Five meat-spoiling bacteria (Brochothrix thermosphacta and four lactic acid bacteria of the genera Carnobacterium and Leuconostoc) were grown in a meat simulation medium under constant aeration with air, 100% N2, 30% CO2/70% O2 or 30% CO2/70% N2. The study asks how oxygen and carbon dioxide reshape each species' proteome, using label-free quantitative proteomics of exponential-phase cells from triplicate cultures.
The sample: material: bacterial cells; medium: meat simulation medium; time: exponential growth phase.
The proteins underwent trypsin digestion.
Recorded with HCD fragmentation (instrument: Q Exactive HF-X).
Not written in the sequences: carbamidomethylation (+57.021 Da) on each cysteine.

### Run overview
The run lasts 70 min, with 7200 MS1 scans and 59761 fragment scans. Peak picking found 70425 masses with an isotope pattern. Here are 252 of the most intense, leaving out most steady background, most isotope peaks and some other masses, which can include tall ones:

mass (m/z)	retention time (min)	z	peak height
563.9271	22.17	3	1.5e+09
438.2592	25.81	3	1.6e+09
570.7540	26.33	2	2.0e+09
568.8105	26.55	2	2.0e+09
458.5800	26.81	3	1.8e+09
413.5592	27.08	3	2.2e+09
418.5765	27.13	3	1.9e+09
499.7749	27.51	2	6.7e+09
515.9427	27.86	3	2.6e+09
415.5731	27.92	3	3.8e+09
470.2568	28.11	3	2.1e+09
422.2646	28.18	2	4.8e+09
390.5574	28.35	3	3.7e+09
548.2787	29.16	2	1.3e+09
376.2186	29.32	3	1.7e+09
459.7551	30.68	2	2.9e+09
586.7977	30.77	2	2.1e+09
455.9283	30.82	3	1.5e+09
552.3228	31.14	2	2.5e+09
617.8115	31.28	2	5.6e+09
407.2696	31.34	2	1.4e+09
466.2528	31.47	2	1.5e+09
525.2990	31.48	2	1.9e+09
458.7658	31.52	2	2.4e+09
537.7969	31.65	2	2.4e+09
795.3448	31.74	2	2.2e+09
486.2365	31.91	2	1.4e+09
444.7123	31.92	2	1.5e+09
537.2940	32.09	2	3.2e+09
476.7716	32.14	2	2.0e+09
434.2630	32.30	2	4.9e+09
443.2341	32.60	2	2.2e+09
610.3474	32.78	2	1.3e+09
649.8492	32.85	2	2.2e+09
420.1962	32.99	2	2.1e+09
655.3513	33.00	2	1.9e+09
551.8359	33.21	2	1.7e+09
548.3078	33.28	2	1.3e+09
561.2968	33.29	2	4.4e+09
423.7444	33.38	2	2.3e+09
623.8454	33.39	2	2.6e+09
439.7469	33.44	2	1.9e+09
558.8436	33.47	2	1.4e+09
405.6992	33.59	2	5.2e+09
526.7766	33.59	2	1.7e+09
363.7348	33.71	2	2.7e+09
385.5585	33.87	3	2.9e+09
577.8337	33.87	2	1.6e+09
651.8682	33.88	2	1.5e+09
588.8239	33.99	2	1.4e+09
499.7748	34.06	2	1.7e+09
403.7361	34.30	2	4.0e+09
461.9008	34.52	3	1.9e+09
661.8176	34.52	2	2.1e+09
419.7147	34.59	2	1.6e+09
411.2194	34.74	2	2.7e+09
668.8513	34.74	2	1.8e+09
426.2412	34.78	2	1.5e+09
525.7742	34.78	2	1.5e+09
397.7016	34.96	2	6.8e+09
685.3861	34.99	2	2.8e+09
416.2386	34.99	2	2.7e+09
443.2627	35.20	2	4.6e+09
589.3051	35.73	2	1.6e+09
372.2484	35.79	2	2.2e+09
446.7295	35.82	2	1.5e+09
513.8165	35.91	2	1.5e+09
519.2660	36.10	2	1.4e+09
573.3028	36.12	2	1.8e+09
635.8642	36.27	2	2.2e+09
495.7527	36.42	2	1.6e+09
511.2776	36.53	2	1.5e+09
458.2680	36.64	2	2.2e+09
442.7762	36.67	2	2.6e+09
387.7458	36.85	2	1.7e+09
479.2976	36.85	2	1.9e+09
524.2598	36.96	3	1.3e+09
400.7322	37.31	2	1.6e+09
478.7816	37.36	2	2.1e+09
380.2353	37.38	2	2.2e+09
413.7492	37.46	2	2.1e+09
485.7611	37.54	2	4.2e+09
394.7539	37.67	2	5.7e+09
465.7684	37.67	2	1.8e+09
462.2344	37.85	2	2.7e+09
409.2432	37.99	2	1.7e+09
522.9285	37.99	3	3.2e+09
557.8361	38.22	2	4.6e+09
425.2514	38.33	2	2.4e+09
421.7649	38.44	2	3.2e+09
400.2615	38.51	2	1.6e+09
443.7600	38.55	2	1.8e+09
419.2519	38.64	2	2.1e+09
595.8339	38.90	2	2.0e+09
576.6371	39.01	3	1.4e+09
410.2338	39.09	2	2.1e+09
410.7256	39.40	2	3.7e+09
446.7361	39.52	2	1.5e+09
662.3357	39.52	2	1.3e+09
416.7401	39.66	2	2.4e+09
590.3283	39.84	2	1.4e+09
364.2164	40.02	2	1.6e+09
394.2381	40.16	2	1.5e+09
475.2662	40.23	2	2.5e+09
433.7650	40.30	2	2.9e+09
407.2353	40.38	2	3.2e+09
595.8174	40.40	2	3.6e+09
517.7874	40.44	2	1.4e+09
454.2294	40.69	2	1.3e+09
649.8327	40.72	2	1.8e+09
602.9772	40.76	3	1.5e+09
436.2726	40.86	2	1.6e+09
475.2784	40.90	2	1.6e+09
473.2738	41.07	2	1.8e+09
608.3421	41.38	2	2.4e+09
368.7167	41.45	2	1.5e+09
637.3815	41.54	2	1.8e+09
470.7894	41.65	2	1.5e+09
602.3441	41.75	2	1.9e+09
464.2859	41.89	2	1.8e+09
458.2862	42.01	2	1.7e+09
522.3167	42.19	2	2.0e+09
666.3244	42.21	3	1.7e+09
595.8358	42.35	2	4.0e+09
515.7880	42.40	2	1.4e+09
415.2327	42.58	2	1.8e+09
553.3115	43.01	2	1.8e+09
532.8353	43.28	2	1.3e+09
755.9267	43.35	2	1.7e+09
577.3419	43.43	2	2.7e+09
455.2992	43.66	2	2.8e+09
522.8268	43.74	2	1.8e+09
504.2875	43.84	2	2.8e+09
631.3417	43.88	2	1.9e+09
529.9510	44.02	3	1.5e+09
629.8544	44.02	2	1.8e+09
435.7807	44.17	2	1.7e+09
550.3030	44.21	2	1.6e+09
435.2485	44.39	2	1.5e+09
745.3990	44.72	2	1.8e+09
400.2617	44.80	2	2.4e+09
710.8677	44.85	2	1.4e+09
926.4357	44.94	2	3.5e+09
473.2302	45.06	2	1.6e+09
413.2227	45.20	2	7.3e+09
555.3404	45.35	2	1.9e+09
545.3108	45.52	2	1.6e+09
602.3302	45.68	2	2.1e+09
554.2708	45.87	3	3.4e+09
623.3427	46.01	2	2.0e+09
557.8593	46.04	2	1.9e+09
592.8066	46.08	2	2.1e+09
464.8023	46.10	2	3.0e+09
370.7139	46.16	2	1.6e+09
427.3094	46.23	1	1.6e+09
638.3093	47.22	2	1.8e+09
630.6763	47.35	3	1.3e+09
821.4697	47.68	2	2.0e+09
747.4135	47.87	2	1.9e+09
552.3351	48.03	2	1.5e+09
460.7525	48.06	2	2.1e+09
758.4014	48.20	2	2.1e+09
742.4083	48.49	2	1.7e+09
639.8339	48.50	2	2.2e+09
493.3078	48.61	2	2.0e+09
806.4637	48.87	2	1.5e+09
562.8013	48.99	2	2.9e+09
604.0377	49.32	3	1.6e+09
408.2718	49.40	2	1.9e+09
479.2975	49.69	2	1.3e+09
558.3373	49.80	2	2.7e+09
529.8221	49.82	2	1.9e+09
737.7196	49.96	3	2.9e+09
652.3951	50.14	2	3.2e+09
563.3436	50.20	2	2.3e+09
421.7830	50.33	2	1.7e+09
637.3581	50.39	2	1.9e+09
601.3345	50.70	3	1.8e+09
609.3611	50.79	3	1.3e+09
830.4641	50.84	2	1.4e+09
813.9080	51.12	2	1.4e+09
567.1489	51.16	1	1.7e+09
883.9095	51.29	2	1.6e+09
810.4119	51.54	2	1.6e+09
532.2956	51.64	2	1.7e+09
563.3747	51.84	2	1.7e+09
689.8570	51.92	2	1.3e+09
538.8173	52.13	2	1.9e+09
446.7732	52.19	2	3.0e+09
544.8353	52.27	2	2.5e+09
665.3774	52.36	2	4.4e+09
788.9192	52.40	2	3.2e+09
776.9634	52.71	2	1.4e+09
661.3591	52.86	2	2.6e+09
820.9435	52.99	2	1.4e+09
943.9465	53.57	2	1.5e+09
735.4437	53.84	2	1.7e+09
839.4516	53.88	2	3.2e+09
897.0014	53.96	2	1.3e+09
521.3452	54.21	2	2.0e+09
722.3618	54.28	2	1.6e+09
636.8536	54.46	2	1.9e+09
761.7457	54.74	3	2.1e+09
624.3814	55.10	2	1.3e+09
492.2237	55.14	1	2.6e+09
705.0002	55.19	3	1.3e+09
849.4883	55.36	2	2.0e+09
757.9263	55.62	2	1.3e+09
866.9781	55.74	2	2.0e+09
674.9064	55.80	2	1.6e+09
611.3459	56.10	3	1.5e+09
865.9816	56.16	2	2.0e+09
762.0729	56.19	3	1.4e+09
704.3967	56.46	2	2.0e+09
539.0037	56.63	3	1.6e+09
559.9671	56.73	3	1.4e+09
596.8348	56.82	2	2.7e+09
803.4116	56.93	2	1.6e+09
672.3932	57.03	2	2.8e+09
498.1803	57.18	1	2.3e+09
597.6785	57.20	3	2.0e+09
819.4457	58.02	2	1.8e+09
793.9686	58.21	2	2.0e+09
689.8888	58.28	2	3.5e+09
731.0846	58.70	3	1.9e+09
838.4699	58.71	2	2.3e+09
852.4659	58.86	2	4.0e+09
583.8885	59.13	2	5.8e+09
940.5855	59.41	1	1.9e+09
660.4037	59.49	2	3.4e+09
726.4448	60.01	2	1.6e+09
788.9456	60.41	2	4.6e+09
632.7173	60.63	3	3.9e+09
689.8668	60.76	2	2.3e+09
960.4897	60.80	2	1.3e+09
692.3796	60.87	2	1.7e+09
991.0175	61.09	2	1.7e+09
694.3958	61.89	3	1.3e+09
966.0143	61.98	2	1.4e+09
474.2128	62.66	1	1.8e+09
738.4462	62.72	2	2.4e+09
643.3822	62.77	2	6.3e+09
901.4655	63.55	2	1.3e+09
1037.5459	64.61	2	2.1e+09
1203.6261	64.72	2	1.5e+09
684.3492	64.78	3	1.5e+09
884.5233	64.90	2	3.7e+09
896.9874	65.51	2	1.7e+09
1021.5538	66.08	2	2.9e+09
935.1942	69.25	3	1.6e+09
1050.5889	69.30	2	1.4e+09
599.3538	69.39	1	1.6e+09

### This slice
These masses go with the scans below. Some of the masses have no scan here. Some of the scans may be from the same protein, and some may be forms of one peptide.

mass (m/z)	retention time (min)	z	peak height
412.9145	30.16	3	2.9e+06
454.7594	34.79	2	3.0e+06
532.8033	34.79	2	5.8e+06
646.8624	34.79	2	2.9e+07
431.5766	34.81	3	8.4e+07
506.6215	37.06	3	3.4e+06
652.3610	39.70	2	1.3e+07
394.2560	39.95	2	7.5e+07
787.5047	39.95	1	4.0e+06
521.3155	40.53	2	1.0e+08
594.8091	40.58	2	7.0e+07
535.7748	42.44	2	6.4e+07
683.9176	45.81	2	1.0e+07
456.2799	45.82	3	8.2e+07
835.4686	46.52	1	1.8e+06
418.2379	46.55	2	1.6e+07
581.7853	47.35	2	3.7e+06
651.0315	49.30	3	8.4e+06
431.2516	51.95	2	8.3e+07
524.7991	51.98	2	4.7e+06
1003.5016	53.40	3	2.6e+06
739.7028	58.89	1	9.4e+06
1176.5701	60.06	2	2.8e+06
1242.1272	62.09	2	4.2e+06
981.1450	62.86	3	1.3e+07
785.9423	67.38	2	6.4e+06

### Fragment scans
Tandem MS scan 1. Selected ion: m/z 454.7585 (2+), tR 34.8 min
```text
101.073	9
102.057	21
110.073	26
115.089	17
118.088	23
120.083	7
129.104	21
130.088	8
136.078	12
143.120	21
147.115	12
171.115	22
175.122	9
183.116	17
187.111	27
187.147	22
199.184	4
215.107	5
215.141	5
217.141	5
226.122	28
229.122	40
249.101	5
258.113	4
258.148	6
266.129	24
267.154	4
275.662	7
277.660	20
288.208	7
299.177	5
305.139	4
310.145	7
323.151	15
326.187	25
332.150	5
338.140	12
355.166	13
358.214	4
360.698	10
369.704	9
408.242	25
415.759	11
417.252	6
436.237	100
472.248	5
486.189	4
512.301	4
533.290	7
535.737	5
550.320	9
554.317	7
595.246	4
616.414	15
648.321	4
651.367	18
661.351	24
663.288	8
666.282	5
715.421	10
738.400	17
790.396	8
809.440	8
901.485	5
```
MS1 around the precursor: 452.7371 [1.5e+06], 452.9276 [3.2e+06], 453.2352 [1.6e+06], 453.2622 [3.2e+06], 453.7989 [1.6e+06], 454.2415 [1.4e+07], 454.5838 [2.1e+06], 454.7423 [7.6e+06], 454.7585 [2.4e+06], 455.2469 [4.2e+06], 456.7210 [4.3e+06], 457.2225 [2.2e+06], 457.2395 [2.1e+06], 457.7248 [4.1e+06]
Rank 1: VASPHELR
Confidence: confident
Other candidates: none
What each peak is: 102.057 = immonium E, 110.073 = immonium H, 143.120 = a2, 171.115 = b2, 175.122 = y1, 258.148 = b3, 277.660 = y4++, 288.208 = y2, 326.187 = y5++, 360.698 = y6-H2O++, 369.704 = y6++, 417.252 = y3, 554.317 = y4, 651.367 = y5, 738.400 = y6, 809.440 = y7

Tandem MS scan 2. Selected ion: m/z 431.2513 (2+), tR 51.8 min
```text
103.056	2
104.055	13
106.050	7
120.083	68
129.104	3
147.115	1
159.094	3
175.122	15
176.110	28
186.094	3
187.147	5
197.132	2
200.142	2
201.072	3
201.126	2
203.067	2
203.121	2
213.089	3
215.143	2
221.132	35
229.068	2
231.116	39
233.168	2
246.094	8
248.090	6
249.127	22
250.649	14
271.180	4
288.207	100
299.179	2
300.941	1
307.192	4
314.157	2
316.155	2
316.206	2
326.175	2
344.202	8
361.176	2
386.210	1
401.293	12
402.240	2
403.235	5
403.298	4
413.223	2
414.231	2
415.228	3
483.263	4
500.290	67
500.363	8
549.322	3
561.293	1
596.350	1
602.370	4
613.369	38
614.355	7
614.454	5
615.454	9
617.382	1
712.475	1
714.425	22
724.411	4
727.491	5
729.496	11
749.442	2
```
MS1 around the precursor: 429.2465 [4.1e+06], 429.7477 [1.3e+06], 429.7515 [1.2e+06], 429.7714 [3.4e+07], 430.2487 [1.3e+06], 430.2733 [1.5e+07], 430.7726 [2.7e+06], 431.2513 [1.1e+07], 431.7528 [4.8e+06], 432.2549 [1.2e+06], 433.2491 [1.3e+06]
Rank 1: FTLPDLR
Confidence: confident
Other candidates: none
What each peak is: 120.083 = immonium F, 175.122 = y1, 187.147 = int. TL-CO, 197.132 = int. TL-H2O, 213.089 = int. PD, 215.143 = int. TL, 221.132 = a2, 231.116 = b2-H2O, 249.127 = b2, 250.649 = y4++, 271.180 = y2-NH3, 288.207 = y2, 307.192 = y5++, 326.175 = int. LPD, 344.202 = b3-H2O, 386.210 = y3-NH3, 403.235 = y3, 483.263 = y4-NH3, 500.290 = y4, 596.350 = y5-NH3, 714.425 = y6

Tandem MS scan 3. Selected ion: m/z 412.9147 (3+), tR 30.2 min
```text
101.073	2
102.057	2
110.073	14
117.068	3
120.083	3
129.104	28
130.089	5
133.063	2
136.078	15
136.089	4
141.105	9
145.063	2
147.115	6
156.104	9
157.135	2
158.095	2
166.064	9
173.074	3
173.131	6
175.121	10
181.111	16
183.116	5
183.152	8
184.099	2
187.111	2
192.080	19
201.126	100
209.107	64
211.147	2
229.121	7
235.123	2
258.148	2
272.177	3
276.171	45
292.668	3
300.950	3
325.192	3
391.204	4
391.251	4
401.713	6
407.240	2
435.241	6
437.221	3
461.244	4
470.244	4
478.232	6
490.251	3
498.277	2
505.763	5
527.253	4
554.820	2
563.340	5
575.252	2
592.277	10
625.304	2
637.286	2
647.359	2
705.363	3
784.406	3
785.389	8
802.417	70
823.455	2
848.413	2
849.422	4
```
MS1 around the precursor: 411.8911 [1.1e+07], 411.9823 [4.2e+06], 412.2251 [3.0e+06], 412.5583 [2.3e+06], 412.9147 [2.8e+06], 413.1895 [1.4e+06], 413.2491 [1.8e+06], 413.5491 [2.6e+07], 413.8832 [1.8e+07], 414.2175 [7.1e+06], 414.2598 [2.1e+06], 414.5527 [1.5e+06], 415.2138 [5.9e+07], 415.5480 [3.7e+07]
Rank 1: KITAPYKYPR
Confidence: probable
Other candidates: none
What each peak is: 136.078 = immonium Y, 158.095 = y1-NH3, 175.121 = y1, 272.177 = y2, 407.240 = prec-NH3+++, 435.241 = y3, 498.277 = y8++, 554.820 = y9++, 563.340 = y4, 823.455 = y6
Likely also present: DIAHPINSDTR (3+), giving 229.121 = b2, 276.171 = y2, 437.221 = b4, 478.232 = y4, 592.277 = y5, 647.359 = b6, 705.363 = y6, 802.417 = y7

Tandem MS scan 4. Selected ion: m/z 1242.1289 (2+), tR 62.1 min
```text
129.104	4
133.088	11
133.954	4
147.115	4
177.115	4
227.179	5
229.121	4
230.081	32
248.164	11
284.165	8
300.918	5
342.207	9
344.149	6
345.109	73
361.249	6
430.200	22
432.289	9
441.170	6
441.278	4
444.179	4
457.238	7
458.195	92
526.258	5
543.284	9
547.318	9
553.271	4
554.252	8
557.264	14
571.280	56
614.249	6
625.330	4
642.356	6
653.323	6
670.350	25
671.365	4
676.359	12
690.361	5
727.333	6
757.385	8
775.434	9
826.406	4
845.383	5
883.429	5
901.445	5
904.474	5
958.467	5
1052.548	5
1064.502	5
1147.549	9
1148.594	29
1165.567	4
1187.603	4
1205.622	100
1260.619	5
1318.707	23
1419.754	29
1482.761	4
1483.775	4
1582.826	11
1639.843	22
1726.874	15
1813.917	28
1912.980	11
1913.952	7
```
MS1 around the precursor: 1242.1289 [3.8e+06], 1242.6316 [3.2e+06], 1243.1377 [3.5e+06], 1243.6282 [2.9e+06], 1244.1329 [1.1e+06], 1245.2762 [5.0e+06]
Rank 1: NDDIIVSSGYTIGPFEVEDALTK
Confidence: confident
Other candidates: none
What each peak is: 129.104 = y1-H2O, 147.115 = y1, 227.179 = int. II, 229.121 = int. DI, 230.081 = b2, 248.164 = y2, 342.207 = int. DII, 344.149 = int. DDI, 345.109 = b3, 361.249 = y3, 430.200 = a4, 432.289 = y4, 441.170 = b4-NH3, 441.278 = int. DIIV, 457.238 = int. DDII, 458.195 = b4, 543.284 = a5, 547.318 = y5, 553.271 = b5-H2O, 554.252 = b5-NH3, 571.280 = b5, 642.356 = a6, 653.323 = b6-NH3, 670.350 = b6, 676.359 = y6, 757.385 = b7, 775.434 = y7, 826.406 = b8-H2O, 883.429 = b9-H2O, 901.445 = b9, 904.474 = y8, 1064.502 = b10, 1147.549 = b11-H2O, 1148.594 = y10, 1187.603 = y11-H2O, 1205.622 = y11, 1260.619 = b12-H2O, 1318.707 = y12, 1419.754 = y13, 1582.826 = y14, 1639.843 = y15, 1726.874 = y16, 1813.917 = y17, 1912.980 = y18

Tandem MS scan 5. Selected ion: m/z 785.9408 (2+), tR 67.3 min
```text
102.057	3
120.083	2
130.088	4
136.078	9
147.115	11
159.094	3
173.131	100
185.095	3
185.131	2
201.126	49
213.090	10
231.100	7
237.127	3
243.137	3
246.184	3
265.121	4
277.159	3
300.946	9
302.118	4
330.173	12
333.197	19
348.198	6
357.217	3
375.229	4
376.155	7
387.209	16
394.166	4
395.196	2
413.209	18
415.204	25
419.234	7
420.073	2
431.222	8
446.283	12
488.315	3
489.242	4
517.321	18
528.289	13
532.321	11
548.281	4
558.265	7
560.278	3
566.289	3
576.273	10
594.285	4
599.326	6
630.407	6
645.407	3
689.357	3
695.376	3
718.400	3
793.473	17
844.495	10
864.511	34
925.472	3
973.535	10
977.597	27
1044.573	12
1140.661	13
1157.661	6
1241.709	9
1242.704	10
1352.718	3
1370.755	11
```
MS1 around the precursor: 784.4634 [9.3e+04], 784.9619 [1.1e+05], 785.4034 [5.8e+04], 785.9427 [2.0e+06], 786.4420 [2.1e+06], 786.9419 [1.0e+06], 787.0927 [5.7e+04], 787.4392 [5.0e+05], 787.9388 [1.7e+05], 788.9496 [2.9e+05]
Rank 1: SIETYIAYIALWK
Confidence: confident
Other candidates: none
What each peak is: 102.057 = immonium E, 130.088 = y1-NH3, 136.078 = immonium Y, 147.115 = y1, 159.094 = immonium W, 173.131 = a2, 185.131 = int. IA, 201.126 = b2, 213.090 = int. ET-H2O, 231.100 = int. ET, 237.127 = int. TY-CO, 243.137 = int. IE, 265.121 = int. TY, 277.159 = int. YI, 330.173 = b3, 333.197 = y2, 348.198 = int. YIA, 376.155 = int. ETY-H2O, 394.166 = int. ETY, 413.209 = b4-H2O, 419.234 = int. AYIA, 431.222 = b4, 446.283 = y3, 517.321 = y4, 566.289 = a5, 576.273 = b5-H2O, 594.285 = b5, 630.407 = y5, 689.357 = b6-H2O, 793.473 = y6, 864.511 = y7, 977.597 = y8, 1140.661 = y9, 1241.709 = y10, 1242.704 = y10 13C, 1370.755 = y11

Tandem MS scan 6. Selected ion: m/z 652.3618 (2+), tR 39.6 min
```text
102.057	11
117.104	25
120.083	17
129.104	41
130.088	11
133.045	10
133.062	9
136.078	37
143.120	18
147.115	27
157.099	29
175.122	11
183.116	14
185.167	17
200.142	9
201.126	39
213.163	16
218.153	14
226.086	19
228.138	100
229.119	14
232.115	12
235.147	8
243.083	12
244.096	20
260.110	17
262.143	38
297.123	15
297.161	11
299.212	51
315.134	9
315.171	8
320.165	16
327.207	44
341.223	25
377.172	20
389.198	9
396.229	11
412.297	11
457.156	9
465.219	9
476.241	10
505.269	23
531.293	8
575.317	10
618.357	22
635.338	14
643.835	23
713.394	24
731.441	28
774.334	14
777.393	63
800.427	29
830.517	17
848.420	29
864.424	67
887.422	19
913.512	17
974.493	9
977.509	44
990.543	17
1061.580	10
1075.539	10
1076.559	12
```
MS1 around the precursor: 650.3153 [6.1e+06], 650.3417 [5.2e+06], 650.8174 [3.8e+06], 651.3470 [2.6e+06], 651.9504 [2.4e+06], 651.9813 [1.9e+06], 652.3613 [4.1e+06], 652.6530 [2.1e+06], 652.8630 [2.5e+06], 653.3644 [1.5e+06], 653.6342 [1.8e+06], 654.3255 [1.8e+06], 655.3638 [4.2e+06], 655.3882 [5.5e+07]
Rank 1: VGAVISPGSEM(+15.99)LK
Confidence: confident
Other candidates: none
What each peak is: 102.057 = immonium E, 129.104 = a2, 130.088 = y1-NH3, 147.115 = y1, 157.099 = b2, 200.142 = a3, 228.138 = b3, 299.212 = a4, 327.207 = b4, 341.223 = int. GAVI, 389.198 = y7++, 713.394 = y7-CH4SO, 777.393 = y7, 800.427 = y8-CH4SO, 864.424 = y8, 913.512 = y9-CH4SO, 977.509 = y9

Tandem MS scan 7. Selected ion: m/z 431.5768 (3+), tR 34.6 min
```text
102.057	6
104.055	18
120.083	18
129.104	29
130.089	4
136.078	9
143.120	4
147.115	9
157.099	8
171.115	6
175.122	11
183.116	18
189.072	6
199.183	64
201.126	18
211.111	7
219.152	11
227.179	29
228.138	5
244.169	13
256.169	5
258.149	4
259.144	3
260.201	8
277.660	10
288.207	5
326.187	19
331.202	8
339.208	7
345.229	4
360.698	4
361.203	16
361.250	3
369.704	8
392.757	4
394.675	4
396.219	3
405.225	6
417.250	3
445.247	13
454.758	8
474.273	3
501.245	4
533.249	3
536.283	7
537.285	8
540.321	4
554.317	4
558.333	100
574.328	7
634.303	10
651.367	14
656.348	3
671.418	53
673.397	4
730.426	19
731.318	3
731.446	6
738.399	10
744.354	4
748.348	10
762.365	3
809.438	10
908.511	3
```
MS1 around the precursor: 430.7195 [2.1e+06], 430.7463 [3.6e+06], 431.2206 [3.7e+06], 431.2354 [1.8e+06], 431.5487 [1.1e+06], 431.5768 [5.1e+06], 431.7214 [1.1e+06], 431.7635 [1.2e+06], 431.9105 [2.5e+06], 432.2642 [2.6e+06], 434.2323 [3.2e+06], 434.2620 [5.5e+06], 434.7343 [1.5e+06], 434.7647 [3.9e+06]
Against scan 1, this peptide measures about 384.21 Da heavier. The two peak together, so the shorter may have broken off the longer in the ion source. Shared peaks include that scan's y3, y4, y4++, y5, y5++, y6, y6++ and y7.
Rank 1: EVGVVASPHELR
Confidence: confident
Other candidates: none
What each peak is: 102.057 = a1, 175.122 = y1, 201.126 = a2, 211.111 = b2-H2O, 256.169 = int. VGV, 258.149 = a3, 277.660 = y4++, 288.207 = y2, 326.187 = y5++, 360.698 = y6-H2O++, 369.704 = y6++, 396.219 = y7-H2O++, 405.225 = y7++, 417.250 = y3, 454.758 = y8++, 537.285 = y4-NH3, 554.317 = y4, 651.367 = y5, 738.399 = y6, 809.438 = y7, 908.511 = y8

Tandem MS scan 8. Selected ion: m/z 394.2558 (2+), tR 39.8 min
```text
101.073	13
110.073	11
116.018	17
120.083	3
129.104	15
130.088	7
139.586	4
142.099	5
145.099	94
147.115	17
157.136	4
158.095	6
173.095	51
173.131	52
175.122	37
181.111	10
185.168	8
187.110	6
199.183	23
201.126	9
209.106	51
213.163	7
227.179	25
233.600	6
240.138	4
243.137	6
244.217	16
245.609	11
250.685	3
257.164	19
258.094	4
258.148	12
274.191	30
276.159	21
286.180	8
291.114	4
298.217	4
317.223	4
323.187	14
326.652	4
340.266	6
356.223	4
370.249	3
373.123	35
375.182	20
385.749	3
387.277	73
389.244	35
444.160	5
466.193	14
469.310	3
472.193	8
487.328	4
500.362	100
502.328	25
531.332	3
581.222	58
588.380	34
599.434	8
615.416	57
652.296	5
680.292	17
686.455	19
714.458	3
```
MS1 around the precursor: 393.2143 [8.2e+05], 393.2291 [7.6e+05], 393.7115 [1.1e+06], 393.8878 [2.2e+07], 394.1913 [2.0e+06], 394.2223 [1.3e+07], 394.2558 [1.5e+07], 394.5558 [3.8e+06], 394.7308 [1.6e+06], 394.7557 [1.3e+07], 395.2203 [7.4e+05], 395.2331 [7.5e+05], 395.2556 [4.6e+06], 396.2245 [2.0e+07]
Rank 1: TALILEK
Confidence: confident
Other candidates: none
What each peak is: 129.104 = y1-H2O, 130.088 = y1-NH3, 145.099 = a2, 147.115 = y1, 173.095 = b2, 258.148 = y2-H2O, 276.159 = y2, 286.180 = b3, 298.217 = int. ALI, 340.266 = int. LIL, 356.223 = int. ILE, 389.244 = y3, 469.310 = int. LILE, 502.328 = y4, 615.416 = y5, 686.455 = y6

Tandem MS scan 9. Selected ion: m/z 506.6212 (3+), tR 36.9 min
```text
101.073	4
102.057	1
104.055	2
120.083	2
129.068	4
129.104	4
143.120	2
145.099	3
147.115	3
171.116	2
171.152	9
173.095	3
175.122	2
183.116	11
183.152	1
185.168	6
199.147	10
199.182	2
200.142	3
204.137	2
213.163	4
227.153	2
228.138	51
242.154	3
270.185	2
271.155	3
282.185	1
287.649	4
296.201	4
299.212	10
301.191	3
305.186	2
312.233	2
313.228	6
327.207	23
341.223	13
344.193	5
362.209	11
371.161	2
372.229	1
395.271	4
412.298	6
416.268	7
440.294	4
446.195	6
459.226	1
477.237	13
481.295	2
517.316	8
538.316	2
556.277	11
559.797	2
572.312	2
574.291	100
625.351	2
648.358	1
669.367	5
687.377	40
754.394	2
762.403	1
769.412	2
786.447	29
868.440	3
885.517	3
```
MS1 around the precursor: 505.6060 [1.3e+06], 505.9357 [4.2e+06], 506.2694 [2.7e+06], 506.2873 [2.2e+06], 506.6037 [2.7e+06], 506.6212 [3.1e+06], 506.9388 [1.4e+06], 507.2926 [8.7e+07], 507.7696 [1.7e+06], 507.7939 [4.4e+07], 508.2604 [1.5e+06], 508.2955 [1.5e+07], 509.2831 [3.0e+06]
Rank 1: no confident match

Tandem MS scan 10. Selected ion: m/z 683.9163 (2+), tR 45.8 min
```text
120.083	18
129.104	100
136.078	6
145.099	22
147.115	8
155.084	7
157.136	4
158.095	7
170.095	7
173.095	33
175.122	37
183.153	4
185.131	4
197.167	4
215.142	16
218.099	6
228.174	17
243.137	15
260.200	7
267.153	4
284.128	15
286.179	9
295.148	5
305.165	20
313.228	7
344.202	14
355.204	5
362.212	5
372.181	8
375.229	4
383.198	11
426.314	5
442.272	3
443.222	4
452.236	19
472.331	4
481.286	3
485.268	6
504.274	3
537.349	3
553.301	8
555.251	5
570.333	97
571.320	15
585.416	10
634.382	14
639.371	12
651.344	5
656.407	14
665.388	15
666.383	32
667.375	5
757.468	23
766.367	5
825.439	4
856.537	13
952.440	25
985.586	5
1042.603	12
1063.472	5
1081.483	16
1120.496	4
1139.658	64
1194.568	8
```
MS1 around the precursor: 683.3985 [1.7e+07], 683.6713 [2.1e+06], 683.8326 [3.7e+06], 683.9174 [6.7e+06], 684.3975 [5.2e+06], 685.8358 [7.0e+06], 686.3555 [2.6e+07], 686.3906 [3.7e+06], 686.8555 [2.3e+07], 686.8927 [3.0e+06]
Rank 1: VKPGEVGDIAILR
Confidence: confident
Other candidates: none
What each peak is: 158.095 = y1-NH3, 175.122 = y1, 228.174 = b2, 284.128 = int. PGE, 383.198 = b8-NH3++, 472.331 = y4, 555.251 = int. PGEVGD, 570.333 = y11++, 585.416 = y5, 634.382 = y12++, 757.468 = y7, 856.537 = y8, 985.586 = y9, 1042.603 = y10, 1139.658 = y11
Likely also present: TALEGEDFEDIK (2+), giving 147.115 = y1, 173.095 = b2, 260.200 = y2, 286.179 = b3, 375.229 = y3, 504.274 = y4, 651.344 = y5, 766.367 = y6, 952.440 = y8, 1081.483 = y9, 1194.568 = y10

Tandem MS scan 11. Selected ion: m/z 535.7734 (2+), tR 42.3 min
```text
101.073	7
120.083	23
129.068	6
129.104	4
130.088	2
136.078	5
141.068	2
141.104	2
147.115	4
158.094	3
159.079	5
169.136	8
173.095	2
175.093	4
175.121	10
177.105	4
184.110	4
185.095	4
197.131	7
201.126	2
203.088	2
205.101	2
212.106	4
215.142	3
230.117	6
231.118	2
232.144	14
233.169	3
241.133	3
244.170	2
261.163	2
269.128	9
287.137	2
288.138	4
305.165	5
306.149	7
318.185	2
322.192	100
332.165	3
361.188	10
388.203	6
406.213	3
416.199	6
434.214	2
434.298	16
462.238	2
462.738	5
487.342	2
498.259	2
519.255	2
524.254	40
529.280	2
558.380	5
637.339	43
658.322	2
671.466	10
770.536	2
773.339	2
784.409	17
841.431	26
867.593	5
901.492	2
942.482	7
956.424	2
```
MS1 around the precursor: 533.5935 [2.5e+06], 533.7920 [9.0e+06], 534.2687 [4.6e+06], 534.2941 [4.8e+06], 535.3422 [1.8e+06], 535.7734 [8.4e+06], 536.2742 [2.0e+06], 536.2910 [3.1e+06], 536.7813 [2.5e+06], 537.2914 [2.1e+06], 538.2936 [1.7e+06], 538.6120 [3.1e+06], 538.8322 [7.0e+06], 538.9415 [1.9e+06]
Rank 1: GATGFLYEGR
Confidence: confident
Other candidates: none
What each peak is: 101.073 = a2, 120.083 = immonium F, 129.068 = b2, 136.078 = immonium Y, 141.068 = int. TG-H2O, 158.094 = y1-NH3, 159.079 = int. TG, 173.095 = int. AT, 175.121 = y1, 177.105 = int. GF-CO, 205.101 = int. GF, 212.106 = b3-H2O, 230.117 = b3, 232.144 = y2, 233.169 = int. FL-CO, 261.163 = int. FL, 269.128 = b4-H2O, 287.137 = b4, 288.138 = int. TGF-H2O, 306.149 = int. TGF, 318.185 = int. GFL, 361.188 = y3, 406.213 = a5, 416.199 = b5-H2O, 434.214 = b5, 462.738 = y8-H2O++, 498.259 = y9-H2O++, 524.254 = y4, 529.280 = b6-H2O, 637.339 = y5, 784.409 = y6, 841.431 = y7, 942.482 = y8
Likely also present: MAPVIAALKR (2+), giving 203.088 = b2, 487.342 = y4, 558.380 = y5, 671.466 = y6, 770.536 = y7, 867.593 = y8

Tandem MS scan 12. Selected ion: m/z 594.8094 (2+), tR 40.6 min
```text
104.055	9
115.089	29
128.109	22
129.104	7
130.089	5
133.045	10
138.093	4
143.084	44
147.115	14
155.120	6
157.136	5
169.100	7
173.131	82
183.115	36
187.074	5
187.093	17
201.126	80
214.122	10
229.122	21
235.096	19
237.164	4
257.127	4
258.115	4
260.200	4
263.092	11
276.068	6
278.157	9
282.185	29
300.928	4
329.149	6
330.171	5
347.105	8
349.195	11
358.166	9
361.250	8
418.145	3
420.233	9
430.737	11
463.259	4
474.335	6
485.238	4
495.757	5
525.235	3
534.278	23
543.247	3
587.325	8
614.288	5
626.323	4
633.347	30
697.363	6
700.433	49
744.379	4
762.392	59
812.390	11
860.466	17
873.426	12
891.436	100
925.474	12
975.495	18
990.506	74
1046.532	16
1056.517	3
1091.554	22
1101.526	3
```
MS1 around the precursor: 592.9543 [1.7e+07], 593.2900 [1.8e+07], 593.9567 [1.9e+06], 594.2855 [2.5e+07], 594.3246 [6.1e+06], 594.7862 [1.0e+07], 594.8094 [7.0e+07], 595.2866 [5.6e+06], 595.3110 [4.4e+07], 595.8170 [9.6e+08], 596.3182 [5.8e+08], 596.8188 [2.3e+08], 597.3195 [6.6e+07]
Rank 1: AAADCPELTLK
Confidence: confident
Other candidates: none
What each peak is: 115.089 = a2, 129.104 = y1-H2O, 130.089 = y1-NH3, 133.045 = immonium C(cam), 143.084 = b2, 147.115 = y1, 214.122 = b3, 260.200 = y2, 329.149 = b4, 347.105 = int. ADC, 361.250 = y3, 418.145 = int. AADC, 430.737 = y7++, 474.335 = y4, 700.433 = y6, 860.466 = y7, 975.495 = y8, 1046.532 = y9

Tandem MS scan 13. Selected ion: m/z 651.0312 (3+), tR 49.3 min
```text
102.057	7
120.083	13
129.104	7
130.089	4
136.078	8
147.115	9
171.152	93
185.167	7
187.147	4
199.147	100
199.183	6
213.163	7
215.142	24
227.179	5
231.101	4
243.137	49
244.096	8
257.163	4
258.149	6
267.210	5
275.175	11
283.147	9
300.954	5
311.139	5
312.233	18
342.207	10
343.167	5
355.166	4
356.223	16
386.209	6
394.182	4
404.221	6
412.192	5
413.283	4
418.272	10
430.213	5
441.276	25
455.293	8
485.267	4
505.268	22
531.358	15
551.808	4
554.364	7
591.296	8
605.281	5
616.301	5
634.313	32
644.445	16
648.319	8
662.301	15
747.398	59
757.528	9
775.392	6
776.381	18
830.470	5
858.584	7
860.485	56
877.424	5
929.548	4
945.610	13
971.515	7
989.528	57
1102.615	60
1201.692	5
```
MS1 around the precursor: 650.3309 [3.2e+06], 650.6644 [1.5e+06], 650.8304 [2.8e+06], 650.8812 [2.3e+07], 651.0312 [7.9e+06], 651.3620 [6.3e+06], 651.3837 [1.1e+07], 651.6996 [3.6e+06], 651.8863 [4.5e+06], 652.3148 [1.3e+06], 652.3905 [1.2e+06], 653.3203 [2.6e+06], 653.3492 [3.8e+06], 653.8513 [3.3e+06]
Rank 1: VRDGYGQTESTLIIGTLK
Confidence: probable
Other candidates: none
What each peak is: 102.057 = immonium E, 120.083 = b2-NH3++, 129.104 = y1-H2O, 130.089 = y1-NH3, 136.078 = immonium Y, 147.115 = y1, 418.272 = y4, 430.213 = b8-H2O++, 531.358 = y5, 591.296 = b5, 644.445 = y6, 648.319 = b6, 757.528 = y7, 776.381 = b7, 858.584 = y8, 877.424 = b8, 945.610 = y9
Likely also present: VVIEIIETEQK (2+), giving 199.147 = b2, 275.175 = y2, 312.233 = b3, 404.221 = y3, 441.276 = b4, 505.268 = y4, 554.364 = b5, 634.313 = y5, 747.398 = y6, 860.485 = y7, 989.528 = y8, 1102.615 = y9, 1201.692 = y10

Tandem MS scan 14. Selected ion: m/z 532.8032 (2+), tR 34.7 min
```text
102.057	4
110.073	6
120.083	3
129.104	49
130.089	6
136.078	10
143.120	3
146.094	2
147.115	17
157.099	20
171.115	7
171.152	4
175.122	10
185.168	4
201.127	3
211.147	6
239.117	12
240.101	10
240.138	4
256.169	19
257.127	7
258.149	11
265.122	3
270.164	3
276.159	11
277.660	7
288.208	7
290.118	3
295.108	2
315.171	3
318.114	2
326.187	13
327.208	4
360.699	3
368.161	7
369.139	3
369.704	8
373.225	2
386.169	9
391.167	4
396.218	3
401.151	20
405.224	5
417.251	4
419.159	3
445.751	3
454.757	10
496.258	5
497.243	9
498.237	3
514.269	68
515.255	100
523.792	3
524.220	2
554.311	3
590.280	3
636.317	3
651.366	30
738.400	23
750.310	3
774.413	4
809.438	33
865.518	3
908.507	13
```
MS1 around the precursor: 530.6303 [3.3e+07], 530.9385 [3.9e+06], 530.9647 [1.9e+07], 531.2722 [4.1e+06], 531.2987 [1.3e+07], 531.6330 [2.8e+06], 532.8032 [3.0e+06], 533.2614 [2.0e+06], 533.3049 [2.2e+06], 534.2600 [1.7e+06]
Relative to scan 1, the neutral mass is about 156.09 Da heavier. The two peak together, so the shorter may have broken off the longer in the ion source. Shared peaks include that scan's y2, y3, y4, y5, y5++, y6, y6++ and y7. Moved by the same mass: that scan's b2 to 327.208 (b4 here).
Rank 1: GVVASPHELR
Confidence: confident
Other candidates: none
What each peak is: 102.057 = immonium E, 110.073 = immonium H, 129.104 = a2, 143.120 = int. VA-CO, 157.099 = b2, 171.115 = int. VA, 175.122 = y1, 240.138 = int. VAS-H2O, 256.169 = b3, 258.149 = int. VAS, 288.208 = y2, 326.187 = y5++, 327.208 = b4, 360.699 = y6-H2O++, 369.704 = y6++, 396.218 = y7-H2O++, 405.224 = y7++, 417.251 = y3, 445.751 = y8-H2O++, 454.757 = y8++, 554.311 = y4, 651.366 = y5, 738.400 = y6, 809.438 = y7, 908.507 = y8

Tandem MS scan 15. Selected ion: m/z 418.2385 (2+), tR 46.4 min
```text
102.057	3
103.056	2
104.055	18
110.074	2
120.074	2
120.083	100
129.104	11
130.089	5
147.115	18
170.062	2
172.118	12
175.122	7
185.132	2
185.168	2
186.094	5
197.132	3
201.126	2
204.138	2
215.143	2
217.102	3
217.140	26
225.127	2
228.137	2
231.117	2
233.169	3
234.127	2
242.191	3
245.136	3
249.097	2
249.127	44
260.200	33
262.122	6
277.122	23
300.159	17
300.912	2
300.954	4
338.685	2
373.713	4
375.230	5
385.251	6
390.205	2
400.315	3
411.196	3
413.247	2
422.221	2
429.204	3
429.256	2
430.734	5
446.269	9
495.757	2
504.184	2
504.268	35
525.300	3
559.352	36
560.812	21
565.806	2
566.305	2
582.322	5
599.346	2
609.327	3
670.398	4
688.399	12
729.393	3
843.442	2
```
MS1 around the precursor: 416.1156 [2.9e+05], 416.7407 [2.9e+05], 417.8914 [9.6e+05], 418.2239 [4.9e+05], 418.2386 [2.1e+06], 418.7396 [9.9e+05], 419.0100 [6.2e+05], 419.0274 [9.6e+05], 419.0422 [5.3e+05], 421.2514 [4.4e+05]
Rank 1: FELADIK
Confidence: confident
Other candidates: none
What each peak is: 102.057 = immonium E, 120.083 = immonium F, 129.104 = y1-H2O, 130.089 = y1-NH3, 147.115 = y1, 185.132 = int. LA, 242.191 = y2-H2O, 249.127 = a2, 260.200 = y2, 277.122 = b2, 300.159 = int. LAD, 375.230 = y3, 390.205 = b3, 413.247 = int. LADI, 429.204 = int. ELAD, 446.269 = y4, 559.352 = y5, 688.399 = y6

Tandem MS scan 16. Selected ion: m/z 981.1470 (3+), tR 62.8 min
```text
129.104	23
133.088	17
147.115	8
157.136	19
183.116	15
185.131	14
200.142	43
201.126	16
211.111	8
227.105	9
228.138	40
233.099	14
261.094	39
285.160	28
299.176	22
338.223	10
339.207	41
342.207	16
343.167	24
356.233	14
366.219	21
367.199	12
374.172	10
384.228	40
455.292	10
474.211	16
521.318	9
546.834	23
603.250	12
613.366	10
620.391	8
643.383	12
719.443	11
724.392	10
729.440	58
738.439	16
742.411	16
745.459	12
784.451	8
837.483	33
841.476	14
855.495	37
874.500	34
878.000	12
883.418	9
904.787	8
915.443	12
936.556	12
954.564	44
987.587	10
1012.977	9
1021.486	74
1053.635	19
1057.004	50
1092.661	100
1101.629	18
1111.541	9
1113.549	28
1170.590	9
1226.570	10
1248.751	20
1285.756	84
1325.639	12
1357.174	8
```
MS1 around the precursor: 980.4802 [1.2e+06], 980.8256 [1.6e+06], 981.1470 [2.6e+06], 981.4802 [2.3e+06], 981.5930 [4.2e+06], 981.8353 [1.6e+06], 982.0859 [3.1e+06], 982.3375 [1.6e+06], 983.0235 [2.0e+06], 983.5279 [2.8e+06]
Rank 1: MELNDLLAPDNYNIVDDIEKYNSDK
Confidence: confident
Other candidates: none
What each peak is: 129.104 = y1-H2O, 147.115 = y1, 233.099 = a2, 261.094 = b2, 342.207 = int. DLL, 343.167 = int. LND, 603.250 = b5, 883.418 = y7, 915.443 = y15++, 1012.977 = y17-NH3++, 1021.486 = y17++, 1057.004 = y18++, 1111.541 = y9, 1113.549 = y19++, 1325.639 = y11

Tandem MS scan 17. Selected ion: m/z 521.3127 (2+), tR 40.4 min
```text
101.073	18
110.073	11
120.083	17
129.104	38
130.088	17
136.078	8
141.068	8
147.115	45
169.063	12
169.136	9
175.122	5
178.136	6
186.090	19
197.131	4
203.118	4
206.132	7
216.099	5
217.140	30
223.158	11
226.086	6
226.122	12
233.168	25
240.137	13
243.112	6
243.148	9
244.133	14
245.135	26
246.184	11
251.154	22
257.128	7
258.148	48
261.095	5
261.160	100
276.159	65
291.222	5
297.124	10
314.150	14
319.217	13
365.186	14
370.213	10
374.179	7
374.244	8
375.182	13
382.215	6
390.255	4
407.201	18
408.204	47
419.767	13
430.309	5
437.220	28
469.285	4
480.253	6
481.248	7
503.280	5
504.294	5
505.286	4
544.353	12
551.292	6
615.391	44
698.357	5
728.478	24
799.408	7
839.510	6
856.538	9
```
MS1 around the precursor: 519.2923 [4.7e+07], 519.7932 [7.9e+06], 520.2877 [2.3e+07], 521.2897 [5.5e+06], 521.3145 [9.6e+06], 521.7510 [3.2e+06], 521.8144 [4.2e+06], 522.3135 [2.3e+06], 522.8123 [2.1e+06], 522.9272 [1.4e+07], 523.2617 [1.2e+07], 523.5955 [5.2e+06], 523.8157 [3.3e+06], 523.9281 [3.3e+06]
Rank 1: ANQLANALVK
Confidence: possible
Other candidates: ANQIANALVK - possible
What each peak is, assuming the first: 101.073 = immonium Q, 129.104 = y1-H2O, 130.088 = y1-NH3, 147.115 = y1, 169.063 = b2-NH3, 186.090 = b2, 246.184 = y2, 257.128 = int. ANA, 297.124 = b3-NH3, 314.150 = b3, 370.213 = int. LANA, 430.309 = y4, 481.248 = b5-NH3, 544.353 = y5, 615.391 = y6, 728.478 = y7, 839.510 = y8-NH3, 856.538 = y8
Likely also present: NETFAGFEK (2+), giving 276.159 = y2, 480.253 = y4, 551.292 = y5, 698.357 = y6, 799.408 = y7

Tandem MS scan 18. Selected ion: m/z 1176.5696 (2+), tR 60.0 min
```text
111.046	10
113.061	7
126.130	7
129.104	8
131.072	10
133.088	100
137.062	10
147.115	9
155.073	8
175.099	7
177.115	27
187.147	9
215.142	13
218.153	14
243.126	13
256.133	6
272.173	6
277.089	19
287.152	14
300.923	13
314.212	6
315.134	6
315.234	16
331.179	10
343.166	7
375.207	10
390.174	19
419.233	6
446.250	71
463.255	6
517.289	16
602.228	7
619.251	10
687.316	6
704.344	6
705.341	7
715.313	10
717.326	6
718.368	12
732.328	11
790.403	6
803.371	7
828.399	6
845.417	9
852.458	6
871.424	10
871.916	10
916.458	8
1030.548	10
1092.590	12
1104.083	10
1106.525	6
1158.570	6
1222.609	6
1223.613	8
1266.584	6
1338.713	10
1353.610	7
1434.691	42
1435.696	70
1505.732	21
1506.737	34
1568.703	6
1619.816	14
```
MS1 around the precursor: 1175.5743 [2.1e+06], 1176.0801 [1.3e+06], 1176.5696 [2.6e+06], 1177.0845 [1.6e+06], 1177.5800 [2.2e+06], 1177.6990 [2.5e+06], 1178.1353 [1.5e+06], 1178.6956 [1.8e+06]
Rank 1: M(+15.99)ELNDLLAPDN(+0.98)YNIVDDIEK isolated at M+1
Confidence: unlikely
Other candidates: M(+15.99)ELNDLLAPDNYN(+0.98)IVDDIEK isolated at M+1 - unlikely; M(+15.99)ELNDLLAPDNYNIVDDIEK isolated at M+2 - unlikely
What each peak is, assuming the first: 129.104 = y1-H2O, 147.115 = y1, 277.089 = b2, 390.174 = b3, 602.228 = b5-NH3, 619.251 = b5, 715.313 = b6-NH3, 718.368 = y6, 732.328 = b6, 828.399 = b7-NH3, 845.417 = b7, 852.458 = b8-CH4SO, 916.458 = b8, 1435.696 = y12, 1619.816 = y14

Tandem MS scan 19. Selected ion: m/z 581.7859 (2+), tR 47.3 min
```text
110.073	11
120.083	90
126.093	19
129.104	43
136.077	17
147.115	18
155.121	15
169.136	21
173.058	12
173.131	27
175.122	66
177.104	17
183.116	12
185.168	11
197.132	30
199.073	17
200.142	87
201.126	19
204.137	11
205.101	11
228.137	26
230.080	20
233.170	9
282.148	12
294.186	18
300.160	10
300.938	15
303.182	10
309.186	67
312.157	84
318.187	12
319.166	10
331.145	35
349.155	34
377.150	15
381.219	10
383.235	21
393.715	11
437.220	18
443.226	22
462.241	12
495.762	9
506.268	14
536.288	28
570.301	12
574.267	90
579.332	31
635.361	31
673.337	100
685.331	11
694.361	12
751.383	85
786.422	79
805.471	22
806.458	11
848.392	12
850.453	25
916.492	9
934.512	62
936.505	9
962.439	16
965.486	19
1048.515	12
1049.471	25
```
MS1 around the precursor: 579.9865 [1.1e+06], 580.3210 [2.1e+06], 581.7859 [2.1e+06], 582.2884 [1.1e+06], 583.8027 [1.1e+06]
Rank 1: GDGFLVMMHR
Confidence: probable
Other candidates: none
What each peak is: 110.073 = immonium H, 120.083 = immonium F, 173.058 = b2, 175.122 = y1, 230.080 = b3, 318.187 = int. GFL, 349.155 = a4, 377.150 = b4, 393.715 = y6++, 443.226 = y3, 495.762 = y8++, 574.267 = y4, 673.337 = y5, 786.422 = y6

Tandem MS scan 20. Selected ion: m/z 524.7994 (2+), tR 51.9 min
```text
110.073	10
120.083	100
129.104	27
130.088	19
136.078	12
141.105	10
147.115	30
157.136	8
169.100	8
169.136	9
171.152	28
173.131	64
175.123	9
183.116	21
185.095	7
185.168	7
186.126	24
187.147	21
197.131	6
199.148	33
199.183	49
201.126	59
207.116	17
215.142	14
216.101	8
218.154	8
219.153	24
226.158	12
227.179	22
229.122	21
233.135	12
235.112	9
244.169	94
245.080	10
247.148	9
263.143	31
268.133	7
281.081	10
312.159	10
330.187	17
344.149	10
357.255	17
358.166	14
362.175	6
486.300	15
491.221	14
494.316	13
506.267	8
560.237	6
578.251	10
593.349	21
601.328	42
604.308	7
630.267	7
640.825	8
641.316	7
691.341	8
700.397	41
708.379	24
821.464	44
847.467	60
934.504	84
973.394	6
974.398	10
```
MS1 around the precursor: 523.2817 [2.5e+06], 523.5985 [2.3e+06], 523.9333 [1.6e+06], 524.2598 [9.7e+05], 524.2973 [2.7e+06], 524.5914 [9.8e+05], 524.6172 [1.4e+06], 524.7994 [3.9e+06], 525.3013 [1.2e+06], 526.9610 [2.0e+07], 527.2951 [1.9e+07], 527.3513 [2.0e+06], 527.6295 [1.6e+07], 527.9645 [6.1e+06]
Rank 1: ISFVDELPK isolated at M+1
Confidence: confident
Other candidates: none
What each peak is: 120.083 = immonium F, 129.104 = y1-H2O, 130.088 = y1-NH3, 147.115 = y1, 173.131 = a2, 183.116 = b2-H2O, 201.126 = b2, 207.116 = int. SF-CO, 219.153 = int. FV-CO, 226.158 = y2-H2O, 235.112 = int. SF, 244.169 = y2, 245.080 = int. DE, 247.148 = int. FV, 330.187 = b3-H2O, 344.149 = int. VDE, 357.255 = y3, 358.166 = int. DEL, 362.175 = int. FVD, 486.300 = y4, 491.221 = int. FVDE, 601.328 = y5, 691.341 = b6, 700.397 = y6, 847.467 = y7, 934.504 = y8

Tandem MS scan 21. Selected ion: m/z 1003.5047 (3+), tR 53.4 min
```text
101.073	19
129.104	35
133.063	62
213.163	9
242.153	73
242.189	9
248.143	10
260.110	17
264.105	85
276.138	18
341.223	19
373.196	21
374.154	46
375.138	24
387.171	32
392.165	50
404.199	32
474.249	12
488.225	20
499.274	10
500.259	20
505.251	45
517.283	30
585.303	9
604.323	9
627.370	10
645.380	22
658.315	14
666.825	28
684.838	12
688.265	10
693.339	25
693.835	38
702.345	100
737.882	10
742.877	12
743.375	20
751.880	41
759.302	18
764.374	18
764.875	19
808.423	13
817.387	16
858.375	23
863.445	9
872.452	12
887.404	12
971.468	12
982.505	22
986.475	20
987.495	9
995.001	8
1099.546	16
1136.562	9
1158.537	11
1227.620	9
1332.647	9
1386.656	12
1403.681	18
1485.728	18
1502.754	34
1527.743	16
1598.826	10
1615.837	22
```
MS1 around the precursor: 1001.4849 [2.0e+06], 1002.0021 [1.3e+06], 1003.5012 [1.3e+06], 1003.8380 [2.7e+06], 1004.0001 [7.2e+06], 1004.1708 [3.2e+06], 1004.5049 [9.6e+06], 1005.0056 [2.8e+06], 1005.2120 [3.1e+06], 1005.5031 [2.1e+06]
Rank 1: DAEIRPGSM(+15.99)GQPLLPEFTHVIDDNGQR
Confidence: possible
Other candidates: none
What each peak is: 101.073 = immonium Q, 474.249 = y4, 585.303 = b5, 684.838 = b13++, 764.374 = y13++, 764.875 = y13++ 13C, 817.387 = y7, 1136.562 = y10-H2O, 1158.537 = b11, 1527.743 = y13

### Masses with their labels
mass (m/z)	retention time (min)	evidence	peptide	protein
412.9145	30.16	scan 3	KITAPYKYPR	Acyl--CoA ligase (A0A1D2KGC6)
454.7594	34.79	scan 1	VASPHELR	Acyl--CoA ligase (A0A1D2KGC6)
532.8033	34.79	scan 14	GVVASPHELR	Acyl--CoA ligase (A0A1D2KGC6)
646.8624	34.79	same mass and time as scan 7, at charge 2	EVGVVASPHELR	Acyl--CoA ligase (A0A1D2KGC6)
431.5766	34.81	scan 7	EVGVVASPHELR	Acyl--CoA ligase (A0A1D2KGC6)
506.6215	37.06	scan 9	unknown	-
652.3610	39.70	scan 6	VGAVISPGSEM(+15.99)LK	Acyl--CoA ligase (A0A1D2KGC6)
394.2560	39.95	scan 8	TALILEK	Acyl--CoA ligase (A0A1D2KGC6)
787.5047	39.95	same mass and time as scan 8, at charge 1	TALILEK	Acyl--CoA ligase (A0A1D2KGC6)
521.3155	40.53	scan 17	ANQLANALVK (I or L uncertain)	Acyl--CoA ligase (A0A1D2KGC6)
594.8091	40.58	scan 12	AAADCPELTLK	Acyl--CoA ligase (A0A1D2KGC6)
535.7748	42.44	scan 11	GATGFLYEGR	Acyl--CoA ligase (A0A1D2KGC6)
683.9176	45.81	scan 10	VKPGEVGDIAILR	Acyl--CoA ligase (A0A1D2KGC6)
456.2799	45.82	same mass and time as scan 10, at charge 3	VKPGEVGDIAILR	Acyl--CoA ligase (A0A1D2KGC6)
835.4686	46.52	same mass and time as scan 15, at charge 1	FELADIK	Acyl--CoA ligase (A0A1D2KGC6)
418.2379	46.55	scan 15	FELADIK	Acyl--CoA ligase (A0A1D2KGC6)
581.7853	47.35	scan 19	GDGFLVMMHR	Acyl--CoA ligase (A0A1D2KGC6)
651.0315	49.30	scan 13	VRDGYGQTESTLIIGTLK	Acyl--CoA ligase (A0A1D2KGC6)
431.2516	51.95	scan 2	FTLPDLR	Acyl--CoA ligase (A0A1D2KGC6)
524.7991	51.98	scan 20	ISFVDELPK isolated at M+1	Acyl--CoA ligase (A0A1D2KGC6)
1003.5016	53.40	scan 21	DAEIRPGSM(+15.99)GQPLLPEFTHVIDDNGQR (uncertain)	Acyl--CoA ligase (A0A1D2KGC6), if the peptide is right
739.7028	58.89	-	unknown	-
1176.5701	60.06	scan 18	M(+15.99)ELNDLLAPDN(+0.98)YNIVDDIEK isolated at M+1 (uncertain)	Acyl--CoA ligase (A0A1D2KGC6)
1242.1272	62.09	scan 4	NDDIIVSSGYTIGPFEVEDALTK	Acyl--CoA ligase (A0A1D2KGC6)
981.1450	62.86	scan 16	MELNDLLAPDNYNIVDDIEKYNSDK	Acyl--CoA ligase (A0A1D2KGC6)
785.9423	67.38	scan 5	SIETYIAYIALWK	Acyl--CoA ligase (A0A1D2KGC6)

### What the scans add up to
- Scans 1, 2, 3, 4, 5, 6, 7, 8, 10, 11, 12, 13, 14, 15, 16, 17, 18, 19 and 20: 19 peptides of Acyl--CoA ligase (CNY62_06000, A0A1D2KGC6). These scans cover residues 1-32, 49-58, 64-99, 107-113, 128-138, 238-247, 284-290, 315-332, 360-372, 417-439, 445-456, 486-495 and 497-505 of its 521 residues. Scan 21 may belong here too.